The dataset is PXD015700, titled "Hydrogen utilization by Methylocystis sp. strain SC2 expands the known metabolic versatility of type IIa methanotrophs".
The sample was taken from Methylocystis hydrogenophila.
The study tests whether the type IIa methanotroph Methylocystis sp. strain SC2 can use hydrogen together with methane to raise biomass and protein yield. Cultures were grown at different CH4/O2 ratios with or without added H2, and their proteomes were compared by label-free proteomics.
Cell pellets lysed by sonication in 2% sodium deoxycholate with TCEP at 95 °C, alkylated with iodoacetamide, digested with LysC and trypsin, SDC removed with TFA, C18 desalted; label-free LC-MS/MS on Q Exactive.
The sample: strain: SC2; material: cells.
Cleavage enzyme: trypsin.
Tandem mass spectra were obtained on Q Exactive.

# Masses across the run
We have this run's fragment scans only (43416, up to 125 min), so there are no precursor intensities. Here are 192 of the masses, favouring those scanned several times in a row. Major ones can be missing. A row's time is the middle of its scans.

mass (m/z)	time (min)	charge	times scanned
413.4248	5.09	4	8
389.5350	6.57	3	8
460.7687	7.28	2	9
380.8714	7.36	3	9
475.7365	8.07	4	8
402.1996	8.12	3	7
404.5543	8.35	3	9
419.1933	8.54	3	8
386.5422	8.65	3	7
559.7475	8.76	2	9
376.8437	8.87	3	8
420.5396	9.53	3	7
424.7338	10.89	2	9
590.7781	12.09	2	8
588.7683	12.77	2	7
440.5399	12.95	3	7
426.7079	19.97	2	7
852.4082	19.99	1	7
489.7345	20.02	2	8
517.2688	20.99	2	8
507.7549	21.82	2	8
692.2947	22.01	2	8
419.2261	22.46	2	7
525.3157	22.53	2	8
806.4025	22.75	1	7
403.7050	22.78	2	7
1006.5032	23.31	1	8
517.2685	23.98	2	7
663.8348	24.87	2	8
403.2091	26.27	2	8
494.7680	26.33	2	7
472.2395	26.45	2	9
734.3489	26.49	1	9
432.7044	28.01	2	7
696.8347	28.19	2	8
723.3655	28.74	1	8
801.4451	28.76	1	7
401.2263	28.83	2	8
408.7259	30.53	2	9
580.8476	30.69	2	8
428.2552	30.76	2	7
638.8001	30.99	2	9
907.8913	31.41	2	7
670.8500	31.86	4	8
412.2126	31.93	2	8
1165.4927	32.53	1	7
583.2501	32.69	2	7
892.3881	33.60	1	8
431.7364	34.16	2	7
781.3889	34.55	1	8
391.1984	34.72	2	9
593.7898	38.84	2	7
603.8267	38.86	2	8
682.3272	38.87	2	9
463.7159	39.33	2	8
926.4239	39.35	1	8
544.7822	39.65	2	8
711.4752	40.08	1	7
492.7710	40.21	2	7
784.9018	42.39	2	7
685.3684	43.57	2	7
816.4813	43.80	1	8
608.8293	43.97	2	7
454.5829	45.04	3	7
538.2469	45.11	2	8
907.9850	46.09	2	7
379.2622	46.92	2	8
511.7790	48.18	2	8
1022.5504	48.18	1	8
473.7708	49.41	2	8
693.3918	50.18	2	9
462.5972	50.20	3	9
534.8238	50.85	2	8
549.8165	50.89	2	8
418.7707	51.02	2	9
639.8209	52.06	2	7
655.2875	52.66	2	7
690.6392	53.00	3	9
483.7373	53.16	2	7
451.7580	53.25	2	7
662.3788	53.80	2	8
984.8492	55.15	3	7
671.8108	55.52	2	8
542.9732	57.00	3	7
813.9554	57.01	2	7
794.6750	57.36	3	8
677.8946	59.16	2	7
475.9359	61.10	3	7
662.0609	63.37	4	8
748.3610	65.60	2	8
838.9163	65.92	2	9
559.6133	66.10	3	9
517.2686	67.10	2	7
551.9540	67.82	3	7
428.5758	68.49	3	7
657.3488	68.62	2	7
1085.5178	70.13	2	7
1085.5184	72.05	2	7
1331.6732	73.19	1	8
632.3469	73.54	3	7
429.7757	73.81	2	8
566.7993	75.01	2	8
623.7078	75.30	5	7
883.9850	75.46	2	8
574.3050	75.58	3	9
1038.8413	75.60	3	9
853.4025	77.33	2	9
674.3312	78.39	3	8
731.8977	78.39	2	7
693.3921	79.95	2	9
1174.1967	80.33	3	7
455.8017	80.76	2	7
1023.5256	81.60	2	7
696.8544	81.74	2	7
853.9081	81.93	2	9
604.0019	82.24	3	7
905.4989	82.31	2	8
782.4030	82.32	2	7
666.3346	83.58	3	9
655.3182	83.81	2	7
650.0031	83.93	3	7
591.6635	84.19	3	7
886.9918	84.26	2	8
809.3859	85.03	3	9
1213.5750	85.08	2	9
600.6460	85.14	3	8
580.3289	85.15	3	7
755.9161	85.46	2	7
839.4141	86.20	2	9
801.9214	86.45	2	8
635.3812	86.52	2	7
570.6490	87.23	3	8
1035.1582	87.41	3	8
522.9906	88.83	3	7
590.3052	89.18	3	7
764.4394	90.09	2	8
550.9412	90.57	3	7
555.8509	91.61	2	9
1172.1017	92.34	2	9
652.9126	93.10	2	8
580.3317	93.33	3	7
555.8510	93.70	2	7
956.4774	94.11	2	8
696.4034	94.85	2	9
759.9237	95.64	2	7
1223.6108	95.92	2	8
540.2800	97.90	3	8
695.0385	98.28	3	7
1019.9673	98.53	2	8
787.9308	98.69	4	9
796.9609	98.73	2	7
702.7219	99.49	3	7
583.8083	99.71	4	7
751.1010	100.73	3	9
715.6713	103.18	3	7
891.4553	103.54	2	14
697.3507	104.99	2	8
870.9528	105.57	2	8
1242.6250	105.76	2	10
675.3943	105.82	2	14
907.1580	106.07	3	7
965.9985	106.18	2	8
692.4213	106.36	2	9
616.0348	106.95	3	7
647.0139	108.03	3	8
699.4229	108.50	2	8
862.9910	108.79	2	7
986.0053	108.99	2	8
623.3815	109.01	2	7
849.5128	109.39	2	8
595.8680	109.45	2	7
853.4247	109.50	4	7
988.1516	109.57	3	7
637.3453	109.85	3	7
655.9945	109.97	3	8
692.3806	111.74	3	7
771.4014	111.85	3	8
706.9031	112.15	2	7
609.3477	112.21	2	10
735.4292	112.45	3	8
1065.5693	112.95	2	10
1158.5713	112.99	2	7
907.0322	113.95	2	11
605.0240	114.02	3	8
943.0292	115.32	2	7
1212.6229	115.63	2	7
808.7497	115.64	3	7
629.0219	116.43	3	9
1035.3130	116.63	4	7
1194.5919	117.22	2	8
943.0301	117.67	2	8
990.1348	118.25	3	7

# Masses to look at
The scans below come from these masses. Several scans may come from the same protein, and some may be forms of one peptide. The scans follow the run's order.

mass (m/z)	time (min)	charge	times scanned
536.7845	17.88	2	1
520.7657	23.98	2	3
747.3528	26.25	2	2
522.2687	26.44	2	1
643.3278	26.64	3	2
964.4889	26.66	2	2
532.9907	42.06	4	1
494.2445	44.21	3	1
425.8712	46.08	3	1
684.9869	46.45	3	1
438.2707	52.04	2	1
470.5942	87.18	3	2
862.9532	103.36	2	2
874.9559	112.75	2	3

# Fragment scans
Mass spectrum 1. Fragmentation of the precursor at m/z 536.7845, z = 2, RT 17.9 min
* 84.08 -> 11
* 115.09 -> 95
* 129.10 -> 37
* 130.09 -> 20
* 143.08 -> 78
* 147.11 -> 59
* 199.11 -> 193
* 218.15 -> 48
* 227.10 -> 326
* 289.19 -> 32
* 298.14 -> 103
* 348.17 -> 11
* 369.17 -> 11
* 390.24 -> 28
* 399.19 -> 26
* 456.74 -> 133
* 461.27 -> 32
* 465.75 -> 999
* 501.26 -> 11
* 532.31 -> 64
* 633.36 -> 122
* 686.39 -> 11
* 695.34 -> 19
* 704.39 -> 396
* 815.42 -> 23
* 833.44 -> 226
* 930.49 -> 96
Assignments: {"imm. K-NH3": 84.08, "a2": 115.09, "y1-H2O": 129.10, "y1-NH3": 130.09, "b2": 143.08, "y1": 147.11, "int. PE-CO": 199.11, "y2": 218.15, "int. PE": 227.10, "y3": 289.19, "int. APE": 298.14, "b4": 369.17, "y4": 390.24, "int. PEAT": 399.19, "y10-H2O²⁺": 456.74, "y5": 461.27, "y10²⁺": 465.75, "y11²⁺": 501.26, "y6": 532.31, "y7": 633.36, "y8-H2O": 686.39, "y8": 704.39, "y9-H2O": 815.42, "y9": 833.44, "y10": 930.49}
Interpretation: AAPEATAATAAK - 99%
From: Uncharacterized protein (F7D13_09300, A0ABX6EK14, Methylocystis rosea)

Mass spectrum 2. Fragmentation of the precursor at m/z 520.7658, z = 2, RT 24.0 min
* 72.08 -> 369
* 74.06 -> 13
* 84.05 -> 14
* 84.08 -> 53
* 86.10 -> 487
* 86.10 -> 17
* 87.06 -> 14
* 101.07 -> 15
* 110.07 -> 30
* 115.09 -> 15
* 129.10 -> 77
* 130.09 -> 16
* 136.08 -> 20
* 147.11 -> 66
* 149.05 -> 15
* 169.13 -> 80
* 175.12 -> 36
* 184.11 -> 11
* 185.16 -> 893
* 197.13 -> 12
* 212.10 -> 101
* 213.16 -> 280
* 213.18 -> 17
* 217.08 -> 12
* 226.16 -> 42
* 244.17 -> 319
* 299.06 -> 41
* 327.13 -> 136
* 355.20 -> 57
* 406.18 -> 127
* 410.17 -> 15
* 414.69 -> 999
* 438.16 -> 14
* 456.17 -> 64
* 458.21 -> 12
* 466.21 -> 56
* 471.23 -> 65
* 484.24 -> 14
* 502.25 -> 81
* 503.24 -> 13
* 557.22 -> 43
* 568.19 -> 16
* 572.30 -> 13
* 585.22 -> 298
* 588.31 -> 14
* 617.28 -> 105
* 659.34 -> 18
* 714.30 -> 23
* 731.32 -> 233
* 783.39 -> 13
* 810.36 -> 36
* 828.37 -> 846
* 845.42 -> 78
Assignments: {"imm. V": 72.08, "imm. E-H2O": 84.05, "imm. K-NH3": 84.08, "imm. L/I": 86.10, "imm. N": 87.06, "y1-H2O": 129.10, "y1-NH3": 130.09, "y1": 147.11, "int. PN-CO": 184.11, "a2": 185.16, "int. PN": 212.10, "b2": 213.16, "y2-H2O": 226.16, "y2": 244.17, "int. PND": 327.13, "y3-H2O": 355.20, "y7-NH3²⁺": 406.18, "y7²⁺": 414.69, "int. PNDE": 456.17, "y8²⁺": 471.23, "y4-H2O": 484.24, "y4": 502.25, "int. PNDEE": 585.22, "y5": 617.28, "y6-NH3": 714.30, "y6": 731.32, "y7-H2O": 810.36, "y7": 828.37}
Interpretation: VLPNDEEPK - 99%
From: Uncharacterized protein (F7D13_09300, A0ABX6EK14, Methylocystis rosea)

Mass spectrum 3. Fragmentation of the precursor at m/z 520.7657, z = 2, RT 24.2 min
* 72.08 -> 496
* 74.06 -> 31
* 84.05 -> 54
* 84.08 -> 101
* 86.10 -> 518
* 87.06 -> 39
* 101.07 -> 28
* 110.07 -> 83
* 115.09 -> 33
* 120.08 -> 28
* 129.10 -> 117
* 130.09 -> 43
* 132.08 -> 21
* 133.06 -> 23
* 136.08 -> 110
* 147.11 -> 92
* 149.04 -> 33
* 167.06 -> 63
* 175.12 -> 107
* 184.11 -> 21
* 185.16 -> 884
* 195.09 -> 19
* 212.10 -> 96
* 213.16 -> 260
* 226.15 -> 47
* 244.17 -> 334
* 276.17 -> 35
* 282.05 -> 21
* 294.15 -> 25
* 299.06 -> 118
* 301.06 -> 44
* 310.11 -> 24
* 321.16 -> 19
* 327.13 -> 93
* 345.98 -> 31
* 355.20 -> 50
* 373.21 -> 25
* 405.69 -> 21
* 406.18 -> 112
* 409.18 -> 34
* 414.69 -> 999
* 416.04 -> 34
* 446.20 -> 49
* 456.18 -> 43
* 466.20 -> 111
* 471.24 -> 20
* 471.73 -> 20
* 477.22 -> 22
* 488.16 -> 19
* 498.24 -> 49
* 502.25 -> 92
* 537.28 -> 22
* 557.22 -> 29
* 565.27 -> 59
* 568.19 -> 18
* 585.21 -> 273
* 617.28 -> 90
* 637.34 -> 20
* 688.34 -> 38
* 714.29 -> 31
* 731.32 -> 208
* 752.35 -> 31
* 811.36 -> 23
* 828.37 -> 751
Same precursor as scan 2 and at about the same time. Shared peaks include that scan's y1, y2, y4, y5, y6, y7, y7²⁺ and y8²⁺.
Assignments: {"imm. V": 72.08, "imm. E-H2O": 84.05, "imm. K-NH3": 84.08, "imm. L/I": 86.10, "imm. N": 87.06, "y1-H2O": 129.10, "y1-NH3": 130.09, "y1": 147.11, "int. PN-CO": 184.11, "a2": 185.16, "int. PN": 212.10, "b2": 213.16, "y2-H2O": 226.15, "y2": 244.17, "int. PND": 327.13, "y3-H2O": 355.20, "y3": 373.21, "y7-H2O²⁺": 405.69, "y7-NH3²⁺": 406.18, "y7²⁺": 414.69, "int. PNDE": 456.18, "y8²⁺": 471.24, "y8²⁺ M+1": 471.73, "int. NDEE": 488.16, "y4": 502.25, "int. PNDEE": 585.21, "y5": 617.28, "y6-NH3": 714.29, "y6": 731.32, "y7": 828.37}
Interpretation: VLPNDEEPK - 99%
From: Uncharacterized protein (F7D13_09300, A0ABX6EK14, Methylocystis rosea)

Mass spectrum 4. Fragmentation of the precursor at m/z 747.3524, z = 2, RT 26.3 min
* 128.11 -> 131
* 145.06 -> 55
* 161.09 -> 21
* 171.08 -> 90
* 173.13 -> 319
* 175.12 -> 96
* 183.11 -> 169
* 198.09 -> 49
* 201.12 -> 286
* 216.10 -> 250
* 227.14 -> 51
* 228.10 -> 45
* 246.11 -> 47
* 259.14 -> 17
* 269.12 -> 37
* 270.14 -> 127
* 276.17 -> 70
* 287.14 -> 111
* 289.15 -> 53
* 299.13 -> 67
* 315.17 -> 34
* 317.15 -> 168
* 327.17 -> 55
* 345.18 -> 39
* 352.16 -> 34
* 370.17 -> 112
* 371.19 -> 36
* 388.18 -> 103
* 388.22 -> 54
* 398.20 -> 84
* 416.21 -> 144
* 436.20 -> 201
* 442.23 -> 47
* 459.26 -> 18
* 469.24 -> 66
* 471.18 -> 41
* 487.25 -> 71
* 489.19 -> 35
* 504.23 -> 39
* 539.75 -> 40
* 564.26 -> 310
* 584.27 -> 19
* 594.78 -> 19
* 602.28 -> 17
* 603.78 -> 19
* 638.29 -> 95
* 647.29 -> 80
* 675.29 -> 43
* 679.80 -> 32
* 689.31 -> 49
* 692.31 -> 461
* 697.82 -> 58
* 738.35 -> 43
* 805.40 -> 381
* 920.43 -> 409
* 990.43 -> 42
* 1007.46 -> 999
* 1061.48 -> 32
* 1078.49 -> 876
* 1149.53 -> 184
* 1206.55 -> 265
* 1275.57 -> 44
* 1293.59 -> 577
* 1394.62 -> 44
Assignments: {"int. SG": 145.06, "a2": 173.13, "y1": 175.12, "b2-H2O": 183.11, "int. SGA-H2O": 198.09, "b2": 201.12, "int. SGA": 216.10, "int. TSG-H2O": 228.10, "int. TSG": 246.11, "y2-NH3": 259.14, "b3-H2O": 270.14, "y2": 276.17, "int. SGAA": 287.14, "int. TSGA": 317.15, "b4-H2O": 327.17, "b4": 345.18, "a5": 388.22, "b5-H2O": 398.20, "b5": 416.21, "y3": 436.20, "a6": 459.26, "b6-H2O": 469.24, "b6": 487.25, "y8²⁺": 504.23, "y9²⁺": 539.75, "y4": 564.26, "y11-H2O²⁺": 594.78, "y11²⁺": 603.78, "y12-H2O²⁺": 638.29, "y12²⁺": 647.29, "y5-NH3": 675.29, "b8": 689.31, "y5": 692.31, "y13²⁺": 697.82, "p-H2O²⁺": 738.35, "y6": 805.40, "y7": 920.43, "y8-NH3": 990.43, "y8": 1007.46, "y9": 1078.49, "y10": 1149.53, "y11": 1206.55, "y12-H2O": 1275.57, "y12": 1293.59}
Interpretation: VTSGAASDIQQC(cam)TR - 99%
From: a variant or close relative of ATP-dependent zinc metalloprotease FtsH (ftsH, A0A3G8M756, Methylocystis rosea)

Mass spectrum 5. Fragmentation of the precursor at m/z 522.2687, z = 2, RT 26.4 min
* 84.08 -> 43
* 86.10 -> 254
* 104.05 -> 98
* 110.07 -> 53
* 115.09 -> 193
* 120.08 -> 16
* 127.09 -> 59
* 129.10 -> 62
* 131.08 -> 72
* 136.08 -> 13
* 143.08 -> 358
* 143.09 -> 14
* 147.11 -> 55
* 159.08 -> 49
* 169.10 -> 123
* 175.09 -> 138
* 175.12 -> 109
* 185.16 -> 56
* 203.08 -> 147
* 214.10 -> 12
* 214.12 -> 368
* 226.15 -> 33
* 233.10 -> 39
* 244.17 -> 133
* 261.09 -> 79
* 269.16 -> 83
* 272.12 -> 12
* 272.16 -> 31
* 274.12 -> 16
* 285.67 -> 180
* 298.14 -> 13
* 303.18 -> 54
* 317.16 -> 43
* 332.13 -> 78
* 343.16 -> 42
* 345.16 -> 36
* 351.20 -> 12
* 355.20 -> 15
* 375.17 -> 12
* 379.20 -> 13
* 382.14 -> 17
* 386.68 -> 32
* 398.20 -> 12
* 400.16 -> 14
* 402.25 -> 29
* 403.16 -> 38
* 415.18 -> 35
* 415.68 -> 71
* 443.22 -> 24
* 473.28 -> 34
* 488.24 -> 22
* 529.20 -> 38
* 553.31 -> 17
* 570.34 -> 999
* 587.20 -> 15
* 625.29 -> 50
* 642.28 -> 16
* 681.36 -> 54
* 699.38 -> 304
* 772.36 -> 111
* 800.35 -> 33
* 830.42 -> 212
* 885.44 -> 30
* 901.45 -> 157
Assignments: {"imm. M": 104.05, "a2": 115.09, "b2": 143.08, "int. PA": 169.10, "int. AM-CO": 175.09, "y1": 175.12, "int. AM": 203.08, "b3": 214.12, "int. ME-CO": 233.10, "int. ME": 261.09, "int. AAM": 274.12, "y5²⁺": 285.67, "int. EPA": 298.14, "y2": 303.18, "a4": 317.16, "int. AME": 332.13, "b4": 345.16, "y3": 402.25, "int. AAME": 403.16, "y4": 473.28, "y5-NH3": 553.31, "y5": 570.34, "y6-H2O": 681.36, "y6": 699.38, "y7": 830.42, "y8": 901.45}
Interpretation: AAAMEPAVQR - 99%
From: Penicillin-insensitive murein endopeptidase (EHO51_14880, A0A3G8M7E7, Methylocystis rosea)

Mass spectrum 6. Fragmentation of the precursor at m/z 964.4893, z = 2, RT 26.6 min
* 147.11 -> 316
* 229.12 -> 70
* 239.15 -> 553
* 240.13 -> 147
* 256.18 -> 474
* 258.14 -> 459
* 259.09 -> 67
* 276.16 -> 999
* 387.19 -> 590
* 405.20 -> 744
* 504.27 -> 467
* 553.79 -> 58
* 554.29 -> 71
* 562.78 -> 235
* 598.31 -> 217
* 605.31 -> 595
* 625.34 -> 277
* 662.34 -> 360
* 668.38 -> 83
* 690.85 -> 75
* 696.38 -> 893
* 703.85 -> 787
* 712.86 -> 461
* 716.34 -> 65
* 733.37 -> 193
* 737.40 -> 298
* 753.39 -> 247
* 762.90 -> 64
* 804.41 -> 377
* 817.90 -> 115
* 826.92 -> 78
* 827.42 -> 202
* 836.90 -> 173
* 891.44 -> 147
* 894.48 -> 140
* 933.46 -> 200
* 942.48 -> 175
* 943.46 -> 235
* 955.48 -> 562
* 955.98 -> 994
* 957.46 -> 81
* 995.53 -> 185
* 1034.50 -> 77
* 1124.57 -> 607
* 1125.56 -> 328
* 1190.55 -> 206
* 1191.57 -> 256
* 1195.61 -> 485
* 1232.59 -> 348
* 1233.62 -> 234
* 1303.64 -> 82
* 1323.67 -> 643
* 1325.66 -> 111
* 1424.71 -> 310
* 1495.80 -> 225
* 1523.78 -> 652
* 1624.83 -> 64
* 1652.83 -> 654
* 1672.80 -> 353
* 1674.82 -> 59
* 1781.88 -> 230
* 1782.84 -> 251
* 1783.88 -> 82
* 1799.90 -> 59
Assignments: {"y1": 147.11, "int. VE": 229.12, "b2-NH3": 239.15, "b2": 256.18, "y2-H2O": 258.14, "int. EE": 259.09, "y2": 276.16, "y3-H2O": 387.19, "y3": 405.20, "y4": 504.27, "b11-H2O²⁺": 553.79, "b11-H2O²⁺ M+1": 554.29, "b11²⁺": 562.78, "b12²⁺": 598.31, "y5": 605.31, "b6": 625.34, "b13²⁺": 662.34, "a7": 668.38, "b7": 696.38, "b14-H2O²⁺": 703.85, "b14²⁺": 712.86, "y13²⁺": 716.34, "y6": 733.37, "b15-H2O²⁺": 753.39, "y7": 804.41, "b16-H2O²⁺": 817.90, "b16²⁺": 826.92, "y16²⁺": 836.90, "b17²⁺": 891.44, "b9": 894.48, "y8": 933.46, "p-H2O²⁺": 955.48, "p-NH3²⁺": 955.98, "b10": 995.53, "y9": 1034.50, "b11": 1124.57, "b12": 1195.61, "y11": 1232.59, "y12": 1303.64, "b13": 1323.67, "b14": 1424.71, "b15": 1523.78, "a16": 1624.83, "b16": 1652.83, "y16": 1672.80, "b17": 1781.88}
Interpretation: VRPSGQAPTTEAQTVEEK - 99%
From: Uncharacterized protein (F7D13_09300, A0ABX6EK14, Methylocystis rosea)

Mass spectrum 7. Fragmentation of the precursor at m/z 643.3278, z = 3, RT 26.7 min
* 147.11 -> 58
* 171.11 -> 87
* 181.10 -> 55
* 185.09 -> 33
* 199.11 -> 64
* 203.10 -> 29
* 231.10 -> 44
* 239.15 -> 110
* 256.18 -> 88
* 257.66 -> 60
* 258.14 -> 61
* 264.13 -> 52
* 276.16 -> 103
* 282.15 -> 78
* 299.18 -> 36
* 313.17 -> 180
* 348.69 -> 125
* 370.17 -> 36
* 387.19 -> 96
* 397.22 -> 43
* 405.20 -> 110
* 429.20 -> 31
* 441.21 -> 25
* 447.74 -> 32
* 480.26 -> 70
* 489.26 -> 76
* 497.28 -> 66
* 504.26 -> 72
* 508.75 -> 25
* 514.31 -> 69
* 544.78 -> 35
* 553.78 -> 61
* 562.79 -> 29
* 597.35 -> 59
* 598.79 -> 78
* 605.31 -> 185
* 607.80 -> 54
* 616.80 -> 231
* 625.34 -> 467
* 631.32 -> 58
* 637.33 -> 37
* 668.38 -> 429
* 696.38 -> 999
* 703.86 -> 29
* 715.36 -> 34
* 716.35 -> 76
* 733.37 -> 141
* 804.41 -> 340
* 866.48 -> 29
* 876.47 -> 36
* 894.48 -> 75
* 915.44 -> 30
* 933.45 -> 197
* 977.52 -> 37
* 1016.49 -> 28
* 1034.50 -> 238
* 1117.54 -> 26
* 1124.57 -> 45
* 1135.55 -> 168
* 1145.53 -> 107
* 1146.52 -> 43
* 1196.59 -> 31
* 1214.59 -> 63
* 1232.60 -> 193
The same neutral mass as scan 6, at another charge and at about the same time. Recurring here: scan 6's y4, y5, y6, y7, y8, y9, y11 and y13²⁺.
Assignments: {"y1": 147.11, "int. PT-CO": 171.11, "int. PT-H2O": 181.10, "int. PS": 185.09, "int. PT": 199.11, "y3²⁺": 203.10, "int. TE": 231.10, "b2-NH3": 239.15, "b2": 256.18, "y2-H2O": 258.14, "y2": 276.16, "b6²⁺": 313.17, "b7²⁺": 348.69, "int. PSGQ": 370.17, "y3-H2O": 387.19, "b8²⁺": 397.22, "y3": 405.20, "int. PTTE": 429.20, "int. PSGQA": 441.21, "b9²⁺": 447.74, "b5-NH3": 480.26, "b10-H2O²⁺": 489.26, "b5": 497.28, "y4": 504.26, "y9-H2O²⁺": 508.75, "b11-H2O²⁺": 553.78, "b11²⁺": 562.79, "a6": 597.35, "y5": 605.31, "y11-H2O²⁺": 607.80, "y11²⁺": 616.80, "b6": 625.34, "p-H2O³⁺": 637.33, "a7": 668.38, "b7": 696.38, "b14-H2O²⁺": 703.86, "y6-H2O": 715.36, "y13²⁺": 716.35, "y6": 733.37, "y7": 804.41, "a9": 866.48, "b9-H2O": 876.47, "b9": 894.48, "y8-H2O": 915.44, "y8": 933.45, "b10-H2O": 977.52, "y9-H2O": 1016.49, "y9": 1034.50, "y10-H2O": 1117.54, "b11": 1124.57, "y10": 1135.55, "y11-H2O": 1214.59, "y11": 1232.60}
Interpretation: VRPSGQAPTTEAQTVEEK - 99%
From: Uncharacterized protein (F7D13_09300, A0ABX6EK14, Methylocystis rosea)

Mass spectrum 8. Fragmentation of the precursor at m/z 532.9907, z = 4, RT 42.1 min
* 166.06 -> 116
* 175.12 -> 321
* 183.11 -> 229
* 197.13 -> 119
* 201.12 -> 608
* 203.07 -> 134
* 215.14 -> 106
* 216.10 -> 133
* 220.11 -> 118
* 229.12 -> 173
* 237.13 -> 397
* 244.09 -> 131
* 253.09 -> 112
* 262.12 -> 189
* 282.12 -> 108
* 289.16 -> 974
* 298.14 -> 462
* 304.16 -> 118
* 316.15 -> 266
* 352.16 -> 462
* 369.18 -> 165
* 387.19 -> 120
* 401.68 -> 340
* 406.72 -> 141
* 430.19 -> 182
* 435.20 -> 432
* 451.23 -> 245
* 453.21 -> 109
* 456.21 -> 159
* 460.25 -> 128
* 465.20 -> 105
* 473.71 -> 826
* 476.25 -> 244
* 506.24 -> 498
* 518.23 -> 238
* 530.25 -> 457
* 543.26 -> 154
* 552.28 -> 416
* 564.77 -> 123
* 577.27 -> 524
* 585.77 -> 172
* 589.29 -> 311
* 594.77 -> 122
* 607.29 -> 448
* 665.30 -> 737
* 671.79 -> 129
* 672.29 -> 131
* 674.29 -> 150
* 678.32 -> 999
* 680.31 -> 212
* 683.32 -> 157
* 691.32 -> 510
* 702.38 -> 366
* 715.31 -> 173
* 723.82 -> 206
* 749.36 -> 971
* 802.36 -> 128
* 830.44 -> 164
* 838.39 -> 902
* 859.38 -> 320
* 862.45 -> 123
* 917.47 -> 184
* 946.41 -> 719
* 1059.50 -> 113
Assignments: {"y1": 175.12, "int. VT-H2O": 183.11, "int. VT": 201.12, "int. NE-CO": 216.10, "b2": 237.13, "int. NE": 244.09, "int. HD": 253.09, "int. FN": 262.12, "int. SGH": 282.12, "y2": 289.16, "b3": 352.16, "y6²⁺": 401.68, "y7²⁺": 430.19, "b4": 451.23, "int. HDVT": 453.21, "y8-NH3²⁺": 465.20, "y8²⁺": 473.71, "y4": 518.23, "y9²⁺": 530.25, "b5": 552.28, "y10-H2O²⁺": 585.77, "y10²⁺": 594.77, "y5": 665.30, "y12-NH3²⁺": 671.79, "y12-NH3²⁺ M+1": 672.29, "y12²⁺": 680.31, "b6": 683.32, "y13-NH3²⁺": 715.31, "y13²⁺": 723.82, "y6": 802.36, "y7": 859.38, "y8": 946.41, "y9": 1059.50}
Interpretation: VHDVTMSGNEISGHFNDNR - 99%
From: a variant or close relative of ATP-dependent zinc metalloprotease FtsH (ftsH, A0A3G8M756, Methylocystis rosea)
Probable second peptide in the scan: DSLAAMTAER/2 at m/z 532.76, with b2 203.07, y2 304.16, b3 316.15, y4 476.25, y5 607.29, y6 678.32, y7 749.36, y8 862.45

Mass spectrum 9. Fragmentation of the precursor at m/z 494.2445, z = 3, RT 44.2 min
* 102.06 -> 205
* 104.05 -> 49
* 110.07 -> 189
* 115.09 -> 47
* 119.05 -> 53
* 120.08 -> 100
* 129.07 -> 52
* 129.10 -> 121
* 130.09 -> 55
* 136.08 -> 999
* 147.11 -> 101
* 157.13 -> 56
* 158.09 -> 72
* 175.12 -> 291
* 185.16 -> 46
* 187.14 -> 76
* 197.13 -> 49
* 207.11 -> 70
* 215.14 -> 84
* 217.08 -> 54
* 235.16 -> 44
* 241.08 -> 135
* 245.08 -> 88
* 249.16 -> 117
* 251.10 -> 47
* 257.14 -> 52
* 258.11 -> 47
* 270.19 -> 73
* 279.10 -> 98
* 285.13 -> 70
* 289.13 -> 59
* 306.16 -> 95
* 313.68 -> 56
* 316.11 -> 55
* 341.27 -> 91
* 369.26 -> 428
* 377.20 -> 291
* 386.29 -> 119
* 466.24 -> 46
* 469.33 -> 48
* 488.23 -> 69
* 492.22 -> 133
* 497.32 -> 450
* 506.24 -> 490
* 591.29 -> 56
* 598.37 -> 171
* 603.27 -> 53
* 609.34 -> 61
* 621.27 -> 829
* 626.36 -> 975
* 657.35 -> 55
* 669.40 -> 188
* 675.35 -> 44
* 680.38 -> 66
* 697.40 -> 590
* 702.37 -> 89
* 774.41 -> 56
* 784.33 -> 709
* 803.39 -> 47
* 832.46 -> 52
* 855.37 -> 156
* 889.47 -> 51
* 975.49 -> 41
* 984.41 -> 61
Assignments: {"imm. E": 102.06, "imm. M": 104.05, "imm. Y": 136.08, "y1-NH3": 158.09, "y1": 175.12, "int. DE-CO": 217.08, "int. DE": 245.08, "b4²⁺": 249.16, "int. YD-CO": 251.10, "int. QE": 258.11, "b2": 270.19, "int. YD": 279.10, "y2-NH3": 289.13, "y2": 306.16, "b5²⁺": 313.68, "int. DEA": 316.11, "a3": 341.27, "b3": 369.26, "y3": 377.20, "a4": 469.33, "y4-H2O": 488.23, "b4": 497.32, "y4": 506.24, "b5-NH3": 609.34, "y5": 621.27, "b5": 626.36, "a6": 669.40, "b6-NH3": 680.38, "b6": 697.40, "y6": 784.33, "y7": 855.37, "b8": 975.49, "y8": 984.41}
Interpretation: RLVQEAYDEAMR - 99%
From: a variant or close relative of ATP-dependent zinc metalloprotease FtsH (ftsH, A0A3G8M756, Methylocystis rosea)

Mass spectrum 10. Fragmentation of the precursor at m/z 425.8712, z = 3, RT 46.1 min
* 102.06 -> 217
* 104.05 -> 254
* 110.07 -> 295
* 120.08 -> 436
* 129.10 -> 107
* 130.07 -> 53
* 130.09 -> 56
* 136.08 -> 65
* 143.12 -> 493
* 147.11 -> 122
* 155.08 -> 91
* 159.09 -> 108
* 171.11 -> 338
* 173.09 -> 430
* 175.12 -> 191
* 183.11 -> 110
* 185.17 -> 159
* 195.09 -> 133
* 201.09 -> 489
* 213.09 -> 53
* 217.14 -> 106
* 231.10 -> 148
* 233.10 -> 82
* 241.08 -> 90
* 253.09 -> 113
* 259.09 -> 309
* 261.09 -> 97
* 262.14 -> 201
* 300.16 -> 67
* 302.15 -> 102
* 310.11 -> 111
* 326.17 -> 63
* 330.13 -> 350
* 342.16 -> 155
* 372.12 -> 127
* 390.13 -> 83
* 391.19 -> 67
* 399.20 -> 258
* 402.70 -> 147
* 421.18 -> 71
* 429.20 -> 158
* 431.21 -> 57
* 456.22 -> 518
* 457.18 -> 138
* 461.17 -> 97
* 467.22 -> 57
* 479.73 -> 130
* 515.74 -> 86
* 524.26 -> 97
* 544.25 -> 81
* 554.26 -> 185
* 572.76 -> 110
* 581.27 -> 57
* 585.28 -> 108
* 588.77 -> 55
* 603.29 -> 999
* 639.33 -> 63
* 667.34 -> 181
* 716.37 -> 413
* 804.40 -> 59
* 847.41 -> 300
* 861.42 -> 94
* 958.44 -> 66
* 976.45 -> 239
Assignments: {"imm. E": 102.06, "imm. M": 104.05, "imm. H": 110.07, "imm. F": 120.08, "y1-H2O": 129.10, "y1-NH3": 130.09, "a2": 143.12, "y1": 147.11, "b2": 171.11, "int. AE-CO": 173.09, "int. GH": 195.09, "int. AE": 201.09, "int. EE-CO": 231.10, "int. EM-CO": 233.10, "int. EE-H2O": 241.08, "int. HD": 253.09, "int. EE": 259.09, "int. EM": 261.09, "y2": 262.14, "b3": 300.16, "y5²⁺": 302.15, "int. GHD": 310.11, "int. AEE": 330.13, "int. FGH": 342.16, "int. EEM-H2O": 372.12, "int. EEM": 390.13, "y3": 399.20, "b4": 429.20, "y4": 456.22, "int. FGHD": 457.18, "int. AEEM": 461.17, "y8-H2O²⁺": 479.73, "y9-H2O²⁺": 544.25, "y5-H2O": 585.28, "y10²⁺": 588.77, "y5": 603.29, "y6": 716.37, "y7": 847.41, "y8-H2O": 958.44, "y8": 976.45}
Interpretation: VAEEMIFGHDK - 99%
From: a variant or close relative of ATP-dependent zinc metalloprotease FtsH (ftsH, A0A3G8M756, Methylocystis rosea)

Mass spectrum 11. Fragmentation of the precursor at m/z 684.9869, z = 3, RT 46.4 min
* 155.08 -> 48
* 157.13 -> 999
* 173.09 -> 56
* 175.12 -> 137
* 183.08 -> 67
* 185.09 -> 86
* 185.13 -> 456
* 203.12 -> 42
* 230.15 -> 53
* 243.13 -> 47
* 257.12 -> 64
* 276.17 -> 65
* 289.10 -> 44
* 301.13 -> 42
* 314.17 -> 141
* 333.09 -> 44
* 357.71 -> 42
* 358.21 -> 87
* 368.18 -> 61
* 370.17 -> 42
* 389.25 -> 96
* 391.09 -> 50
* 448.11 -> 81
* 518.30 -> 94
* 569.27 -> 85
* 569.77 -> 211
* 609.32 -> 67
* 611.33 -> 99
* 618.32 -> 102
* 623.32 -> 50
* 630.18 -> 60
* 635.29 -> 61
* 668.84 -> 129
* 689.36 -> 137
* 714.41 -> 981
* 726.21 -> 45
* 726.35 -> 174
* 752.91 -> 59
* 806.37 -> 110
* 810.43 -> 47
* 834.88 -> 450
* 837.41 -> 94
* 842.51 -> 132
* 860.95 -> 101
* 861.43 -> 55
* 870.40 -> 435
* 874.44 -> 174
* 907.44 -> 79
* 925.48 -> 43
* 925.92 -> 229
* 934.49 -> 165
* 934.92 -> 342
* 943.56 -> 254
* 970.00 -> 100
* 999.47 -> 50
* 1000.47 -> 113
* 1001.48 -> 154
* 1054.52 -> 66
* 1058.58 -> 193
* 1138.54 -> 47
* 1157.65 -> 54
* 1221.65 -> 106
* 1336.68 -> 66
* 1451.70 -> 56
Assignments: {"a2": 157.13, "y1": 175.12, "b2": 185.13, "int. TK": 230.15, "int. IE": 243.13, "y2": 276.17, "int. AGC(cam)": 289.10, "b3": 314.17, "int. GC(cam)D": 333.09, "y6²⁺": 357.71, "y3": 389.25, "int. C(cam)DD": 391.09, "int. GC(cam)DD": 448.11, "y4": 518.30, "y10²⁺": 611.33, "y11²⁺": 668.84, "y6": 714.41, "y12²⁺": 726.35, "y13²⁺": 806.37, "y14²⁺": 834.88, "y7": 842.51, "y15²⁺": 870.40, "y16-H2O²⁺": 925.92, "y16²⁺": 934.92, "y8": 943.56, "y9": 1058.58, "y10": 1221.65, "y11": 1336.68, "y12": 1451.70}
Interpretation: AIEAGC(cam)DDYDTKPVEITR - 99%
From: Response regulator (EHO51_11870, A0A3G8M5X8, Methylocystis rosea)

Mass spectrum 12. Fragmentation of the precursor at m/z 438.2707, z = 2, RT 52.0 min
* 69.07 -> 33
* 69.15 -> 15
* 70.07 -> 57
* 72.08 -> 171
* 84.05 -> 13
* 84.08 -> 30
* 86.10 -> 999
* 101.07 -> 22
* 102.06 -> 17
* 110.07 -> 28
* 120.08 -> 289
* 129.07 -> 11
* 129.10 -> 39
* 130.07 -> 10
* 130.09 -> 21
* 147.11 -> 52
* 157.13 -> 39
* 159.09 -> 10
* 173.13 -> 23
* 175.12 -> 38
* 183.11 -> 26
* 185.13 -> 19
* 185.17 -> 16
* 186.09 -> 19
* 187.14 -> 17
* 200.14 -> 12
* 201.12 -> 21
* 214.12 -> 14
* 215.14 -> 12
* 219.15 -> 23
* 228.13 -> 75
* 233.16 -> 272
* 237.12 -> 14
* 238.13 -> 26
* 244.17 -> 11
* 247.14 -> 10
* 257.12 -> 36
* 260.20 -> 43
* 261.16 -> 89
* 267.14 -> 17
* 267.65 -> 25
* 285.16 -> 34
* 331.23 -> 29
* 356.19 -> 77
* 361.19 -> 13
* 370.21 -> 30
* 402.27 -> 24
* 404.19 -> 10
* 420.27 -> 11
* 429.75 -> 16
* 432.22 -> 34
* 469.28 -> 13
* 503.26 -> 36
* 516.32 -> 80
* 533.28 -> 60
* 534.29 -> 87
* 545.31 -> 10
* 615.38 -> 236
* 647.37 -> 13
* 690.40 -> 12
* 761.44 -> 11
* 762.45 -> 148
Assignments: {"imm. V": 72.08, "imm. K-NH3": 84.08, "imm. L/I": 86.10, "imm. F": 120.08, "y1-H2O": 129.10, "y1-NH3": 130.09, "y1": 147.11, "int. AI-CO": 157.13, "int. AI": 185.13, "int. NA": 186.09, "int. VN": 214.12, "int. FV-CO": 219.15, "a2": 233.16, "int. FV": 247.14, "int. NAA": 257.12, "y2": 260.20, "b2": 261.16, "int. VNA": 285.16, "y3": 331.23, "int. VNAA": 356.19, "int. FVN": 361.19, "int. NAAI": 370.21, "y4": 402.27, "int. FVNA": 432.22, "y5": 516.32, "b5": 545.31, "y6": 615.38, "y7": 762.45}
Interpretation: IFVNAAIK - 99%
From: Penicillin-insensitive murein endopeptidase (EHO51_14880, A0A3G8M7E7, Methylocystis rosea)

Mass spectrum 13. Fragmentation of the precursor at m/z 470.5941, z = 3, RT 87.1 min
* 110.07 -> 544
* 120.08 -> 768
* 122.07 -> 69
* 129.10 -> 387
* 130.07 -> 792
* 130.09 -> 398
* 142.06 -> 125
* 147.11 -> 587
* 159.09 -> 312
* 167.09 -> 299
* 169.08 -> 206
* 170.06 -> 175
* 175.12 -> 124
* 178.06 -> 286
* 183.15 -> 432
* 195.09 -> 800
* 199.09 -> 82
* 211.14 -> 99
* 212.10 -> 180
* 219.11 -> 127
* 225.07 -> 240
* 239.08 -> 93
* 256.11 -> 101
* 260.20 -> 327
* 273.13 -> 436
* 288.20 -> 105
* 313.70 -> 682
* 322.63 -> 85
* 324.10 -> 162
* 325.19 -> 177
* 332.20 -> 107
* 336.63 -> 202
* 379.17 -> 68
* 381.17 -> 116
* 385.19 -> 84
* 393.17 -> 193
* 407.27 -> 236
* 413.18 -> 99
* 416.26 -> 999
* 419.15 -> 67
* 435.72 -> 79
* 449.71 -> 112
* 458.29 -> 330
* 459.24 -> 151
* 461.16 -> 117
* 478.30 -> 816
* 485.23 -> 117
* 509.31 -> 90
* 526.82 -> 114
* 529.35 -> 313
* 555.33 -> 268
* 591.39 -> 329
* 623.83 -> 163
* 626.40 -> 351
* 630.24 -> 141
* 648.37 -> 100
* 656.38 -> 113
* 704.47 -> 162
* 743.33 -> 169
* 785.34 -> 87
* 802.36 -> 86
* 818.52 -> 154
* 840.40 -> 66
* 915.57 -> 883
Assignments: {"imm. H": 110.07, "imm. F": 120.08, "y1-H2O": 129.10, "y1-NH3": 130.09, "y1": 147.11, "imm. W": 159.09, "int. GH-CO": 167.09, "int. GH": 195.09, "int. PN": 212.10, "int. AF": 219.11, "y2": 260.20, "a2": 273.13, "int. PNL": 325.19, "int. IAF": 332.20, "int. WGH": 381.17, "y3": 407.27, "y8²⁺": 458.29, "y4": 478.30, "int. PNLIA": 509.31, "y9²⁺": 526.82, "y10²⁺": 555.33, "y5": 591.39, "y11²⁺": 648.37, "int. PNLIAF": 656.38, "y6": 704.47, "b7-NH3": 802.36, "y8": 915.57}
Interpretation: NWGHPNLIAFLK - 99%
From: Penicillin-insensitive murein endopeptidase (EHO51_14880, A0A3G8M7E7, Methylocystis rosea)

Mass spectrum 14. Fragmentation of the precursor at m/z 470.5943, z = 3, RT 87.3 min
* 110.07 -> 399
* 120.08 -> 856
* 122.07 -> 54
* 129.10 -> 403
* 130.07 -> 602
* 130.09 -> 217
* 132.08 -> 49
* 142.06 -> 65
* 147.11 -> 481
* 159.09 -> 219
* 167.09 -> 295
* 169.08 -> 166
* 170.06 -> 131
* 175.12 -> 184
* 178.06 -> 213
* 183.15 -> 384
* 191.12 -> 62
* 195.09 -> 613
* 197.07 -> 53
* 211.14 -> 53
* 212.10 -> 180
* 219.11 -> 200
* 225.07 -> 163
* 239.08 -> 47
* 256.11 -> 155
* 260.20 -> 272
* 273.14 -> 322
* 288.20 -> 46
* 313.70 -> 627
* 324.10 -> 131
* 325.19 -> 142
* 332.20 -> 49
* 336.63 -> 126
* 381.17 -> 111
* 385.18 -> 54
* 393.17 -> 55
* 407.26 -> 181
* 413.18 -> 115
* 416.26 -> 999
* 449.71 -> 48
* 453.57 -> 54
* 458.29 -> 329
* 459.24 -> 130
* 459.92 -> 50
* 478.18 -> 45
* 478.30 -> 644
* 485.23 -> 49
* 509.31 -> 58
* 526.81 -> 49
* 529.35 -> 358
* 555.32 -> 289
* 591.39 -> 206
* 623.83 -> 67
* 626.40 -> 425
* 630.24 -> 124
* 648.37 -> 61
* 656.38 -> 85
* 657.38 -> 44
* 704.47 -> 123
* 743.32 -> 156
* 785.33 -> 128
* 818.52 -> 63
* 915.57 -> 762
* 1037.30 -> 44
The same precursor as scan 13 and at about the same time. Shared peaks include that scan's y4, y5, y6, y8, y8²⁺, y9²⁺, y10²⁺ and y11²⁺.
Assignments: {"imm. H": 110.07, "imm. F": 120.08, "y1-H2O": 129.10, "y1-NH3": 130.09, "y1": 147.11, "imm. W": 159.09, "int. GH-CO": 167.09, "int. AF-CO": 191.12, "int. GH": 195.09, "int. PN": 212.10, "int. AF": 219.11, "y2": 260.20, "a2": 273.14, "int. PNL": 325.19, "int. IAF": 332.20, "int. WGH": 381.17, "y3": 407.26, "y8²⁺": 458.29, "b4-NH3": 478.18, "y4": 478.30, "int. PNLIA": 509.31, "y9²⁺": 526.81, "y10²⁺": 555.32, "y5": 591.39, "y11²⁺": 648.37, "y6": 704.47, "y7": 818.52, "y8": 915.57}
Interpretation: NWGHPNLIAFLK - 99%
From: Penicillin-insensitive murein endopeptidase (EHO51_14880, A0A3G8M7E7, Methylocystis rosea)

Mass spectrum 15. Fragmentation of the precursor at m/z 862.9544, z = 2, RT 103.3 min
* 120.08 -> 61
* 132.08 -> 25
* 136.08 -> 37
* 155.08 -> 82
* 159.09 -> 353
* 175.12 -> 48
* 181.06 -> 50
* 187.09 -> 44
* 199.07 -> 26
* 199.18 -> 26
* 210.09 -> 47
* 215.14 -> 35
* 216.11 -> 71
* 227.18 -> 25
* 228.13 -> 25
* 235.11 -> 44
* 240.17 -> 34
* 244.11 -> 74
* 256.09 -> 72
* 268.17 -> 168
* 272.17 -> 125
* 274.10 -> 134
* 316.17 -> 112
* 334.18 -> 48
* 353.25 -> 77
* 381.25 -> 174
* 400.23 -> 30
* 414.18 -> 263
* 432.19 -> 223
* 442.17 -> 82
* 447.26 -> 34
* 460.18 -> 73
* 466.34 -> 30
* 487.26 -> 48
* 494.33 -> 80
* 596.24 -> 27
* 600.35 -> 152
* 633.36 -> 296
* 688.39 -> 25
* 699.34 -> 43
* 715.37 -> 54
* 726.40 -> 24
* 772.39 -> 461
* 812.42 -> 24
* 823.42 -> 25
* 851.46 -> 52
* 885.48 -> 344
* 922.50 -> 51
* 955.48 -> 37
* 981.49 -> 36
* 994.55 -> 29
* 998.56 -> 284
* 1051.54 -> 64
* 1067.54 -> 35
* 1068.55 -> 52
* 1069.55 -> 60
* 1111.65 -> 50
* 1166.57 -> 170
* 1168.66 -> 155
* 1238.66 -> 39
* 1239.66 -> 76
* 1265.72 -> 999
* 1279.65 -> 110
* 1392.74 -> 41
Assignments: -
Interpretation: not identified

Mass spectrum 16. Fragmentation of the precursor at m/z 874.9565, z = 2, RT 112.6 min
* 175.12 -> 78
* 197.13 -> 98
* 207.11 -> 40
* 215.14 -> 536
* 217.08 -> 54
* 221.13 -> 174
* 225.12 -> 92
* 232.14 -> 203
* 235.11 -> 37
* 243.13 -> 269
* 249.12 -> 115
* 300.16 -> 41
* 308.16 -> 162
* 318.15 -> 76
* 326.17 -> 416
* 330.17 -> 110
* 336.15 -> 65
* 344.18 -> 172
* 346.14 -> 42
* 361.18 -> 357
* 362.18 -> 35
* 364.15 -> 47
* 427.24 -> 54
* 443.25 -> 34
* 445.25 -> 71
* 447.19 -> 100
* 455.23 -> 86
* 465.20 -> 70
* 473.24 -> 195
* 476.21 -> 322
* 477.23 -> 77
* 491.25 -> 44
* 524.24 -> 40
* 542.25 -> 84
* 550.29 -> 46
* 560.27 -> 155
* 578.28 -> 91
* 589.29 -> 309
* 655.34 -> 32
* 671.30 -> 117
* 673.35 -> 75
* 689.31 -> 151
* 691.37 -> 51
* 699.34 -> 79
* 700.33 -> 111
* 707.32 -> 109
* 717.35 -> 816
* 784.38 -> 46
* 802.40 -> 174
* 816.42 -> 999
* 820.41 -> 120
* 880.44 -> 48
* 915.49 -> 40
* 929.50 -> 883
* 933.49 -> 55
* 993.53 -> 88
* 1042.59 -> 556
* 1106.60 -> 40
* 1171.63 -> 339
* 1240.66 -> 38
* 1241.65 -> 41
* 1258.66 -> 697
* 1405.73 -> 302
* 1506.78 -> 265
Assignments: {"y1": 175.12, "int. FS-CO": 207.11, "a2": 215.14, "int. SE": 217.08, "int. TF-CO": 221.13, "b2-H2O": 225.12, "y2": 232.14, "int. FS": 235.11, "b2": 243.13, "int. TF": 249.12, "int. TFS-H2O": 318.15, "b3-H2O": 326.17, "int. SEL": 330.17, "int. TFS": 336.15, "b3": 344.18, "int. FSE-H2O": 346.14, "y3": 361.18, "int. FSE": 364.15, "int. SELL": 443.25, "int. TFSE": 465.20, "b4-H2O": 473.24, "y4": 476.21, "b4": 491.25, "b5-H2O": 560.27, "b5": 578.28, "y5": 589.29, "b6-H2O": 689.31, "y6-H2O": 699.34, "y6-NH3": 700.33, "b6": 707.32, "y6": 717.35, "b7-H2O": 802.40, "y7": 816.42, "b7": 820.41, "b8-H2O": 915.49, "y8": 929.50, "b8": 933.49, "y9": 1042.59, "y10": 1171.63, "y11": 1258.66, "y12": 1405.73, "y13": 1506.78}
Interpretation: EITFSELLVQIDEGR - 99%
From: a variant or close relative of ATP-dependent zinc metalloprotease FtsH (ftsH, A0A3G8M756, Methylocystis rosea)

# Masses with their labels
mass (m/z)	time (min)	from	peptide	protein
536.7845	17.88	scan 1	AAPEATAATAAK	Uncharacterized protein (A0ABX6EK14)
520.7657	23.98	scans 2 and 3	VLPNDEEPK	Uncharacterized protein (A0ABX6EK14)
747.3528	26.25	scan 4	VTSGAASDIQQC(cam)TR	a variant or close relative of ftsH
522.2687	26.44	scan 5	AAAMEPAVQR	Penicillin-insensitive murein endopeptidase (A0A3G8M7E7)
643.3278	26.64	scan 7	VRPSGQAPTTEAQTVEEK	Uncharacterized protein (A0ABX6EK14)
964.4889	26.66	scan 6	VRPSGQAPTTEAQTVEEK	Uncharacterized protein (A0ABX6EK14)
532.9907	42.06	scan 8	VHDVTMSGNEISGHFNDNR	a variant or close relative of ftsH
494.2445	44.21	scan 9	RLVQEAYDEAMR	a variant or close relative of ftsH
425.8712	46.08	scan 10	VAEEMIFGHDK	a variant or close relative of ftsH
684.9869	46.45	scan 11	AIEAGC(cam)DDYDTKPVEITR	Response regulator (A0A3G8M5X8)
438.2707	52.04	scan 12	IFVNAAIK	Penicillin-insensitive murein endopeptidase (A0A3G8M7E7)
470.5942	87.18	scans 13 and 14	NWGHPNLIAFLK	Penicillin-insensitive murein endopeptidase (A0A3G8M7E7)
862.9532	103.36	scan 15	unlabelled	-
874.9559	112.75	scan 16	EITFSELLVQIDEGR	a variant or close relative of ftsH

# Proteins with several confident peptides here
- Scans 1, 2, 3, 6 and 7: 3 peptides of Uncharacterized protein (F7D13_09300, A0ABX6EK14, Methylocystis rosea). These scans cover residues 2-10, 273-284 and 379-396 of its 460 residues.
- Scans 4, 8, 9, 10 and 16: 5 peptides of ATP-dependent zinc metalloprotease FtsH (ftsH, A0A3G8M756, Methylocystis rosea) or of its close relatives.
- Scans 5, 12, 13 and 14: 3 peptides of Penicillin-insensitive murein endopeptidase (EHO51_14880, A0A3G8M7E7, Methylocystis rosea). These scans cover residues 110-121 and 210-227 of its 318 residues.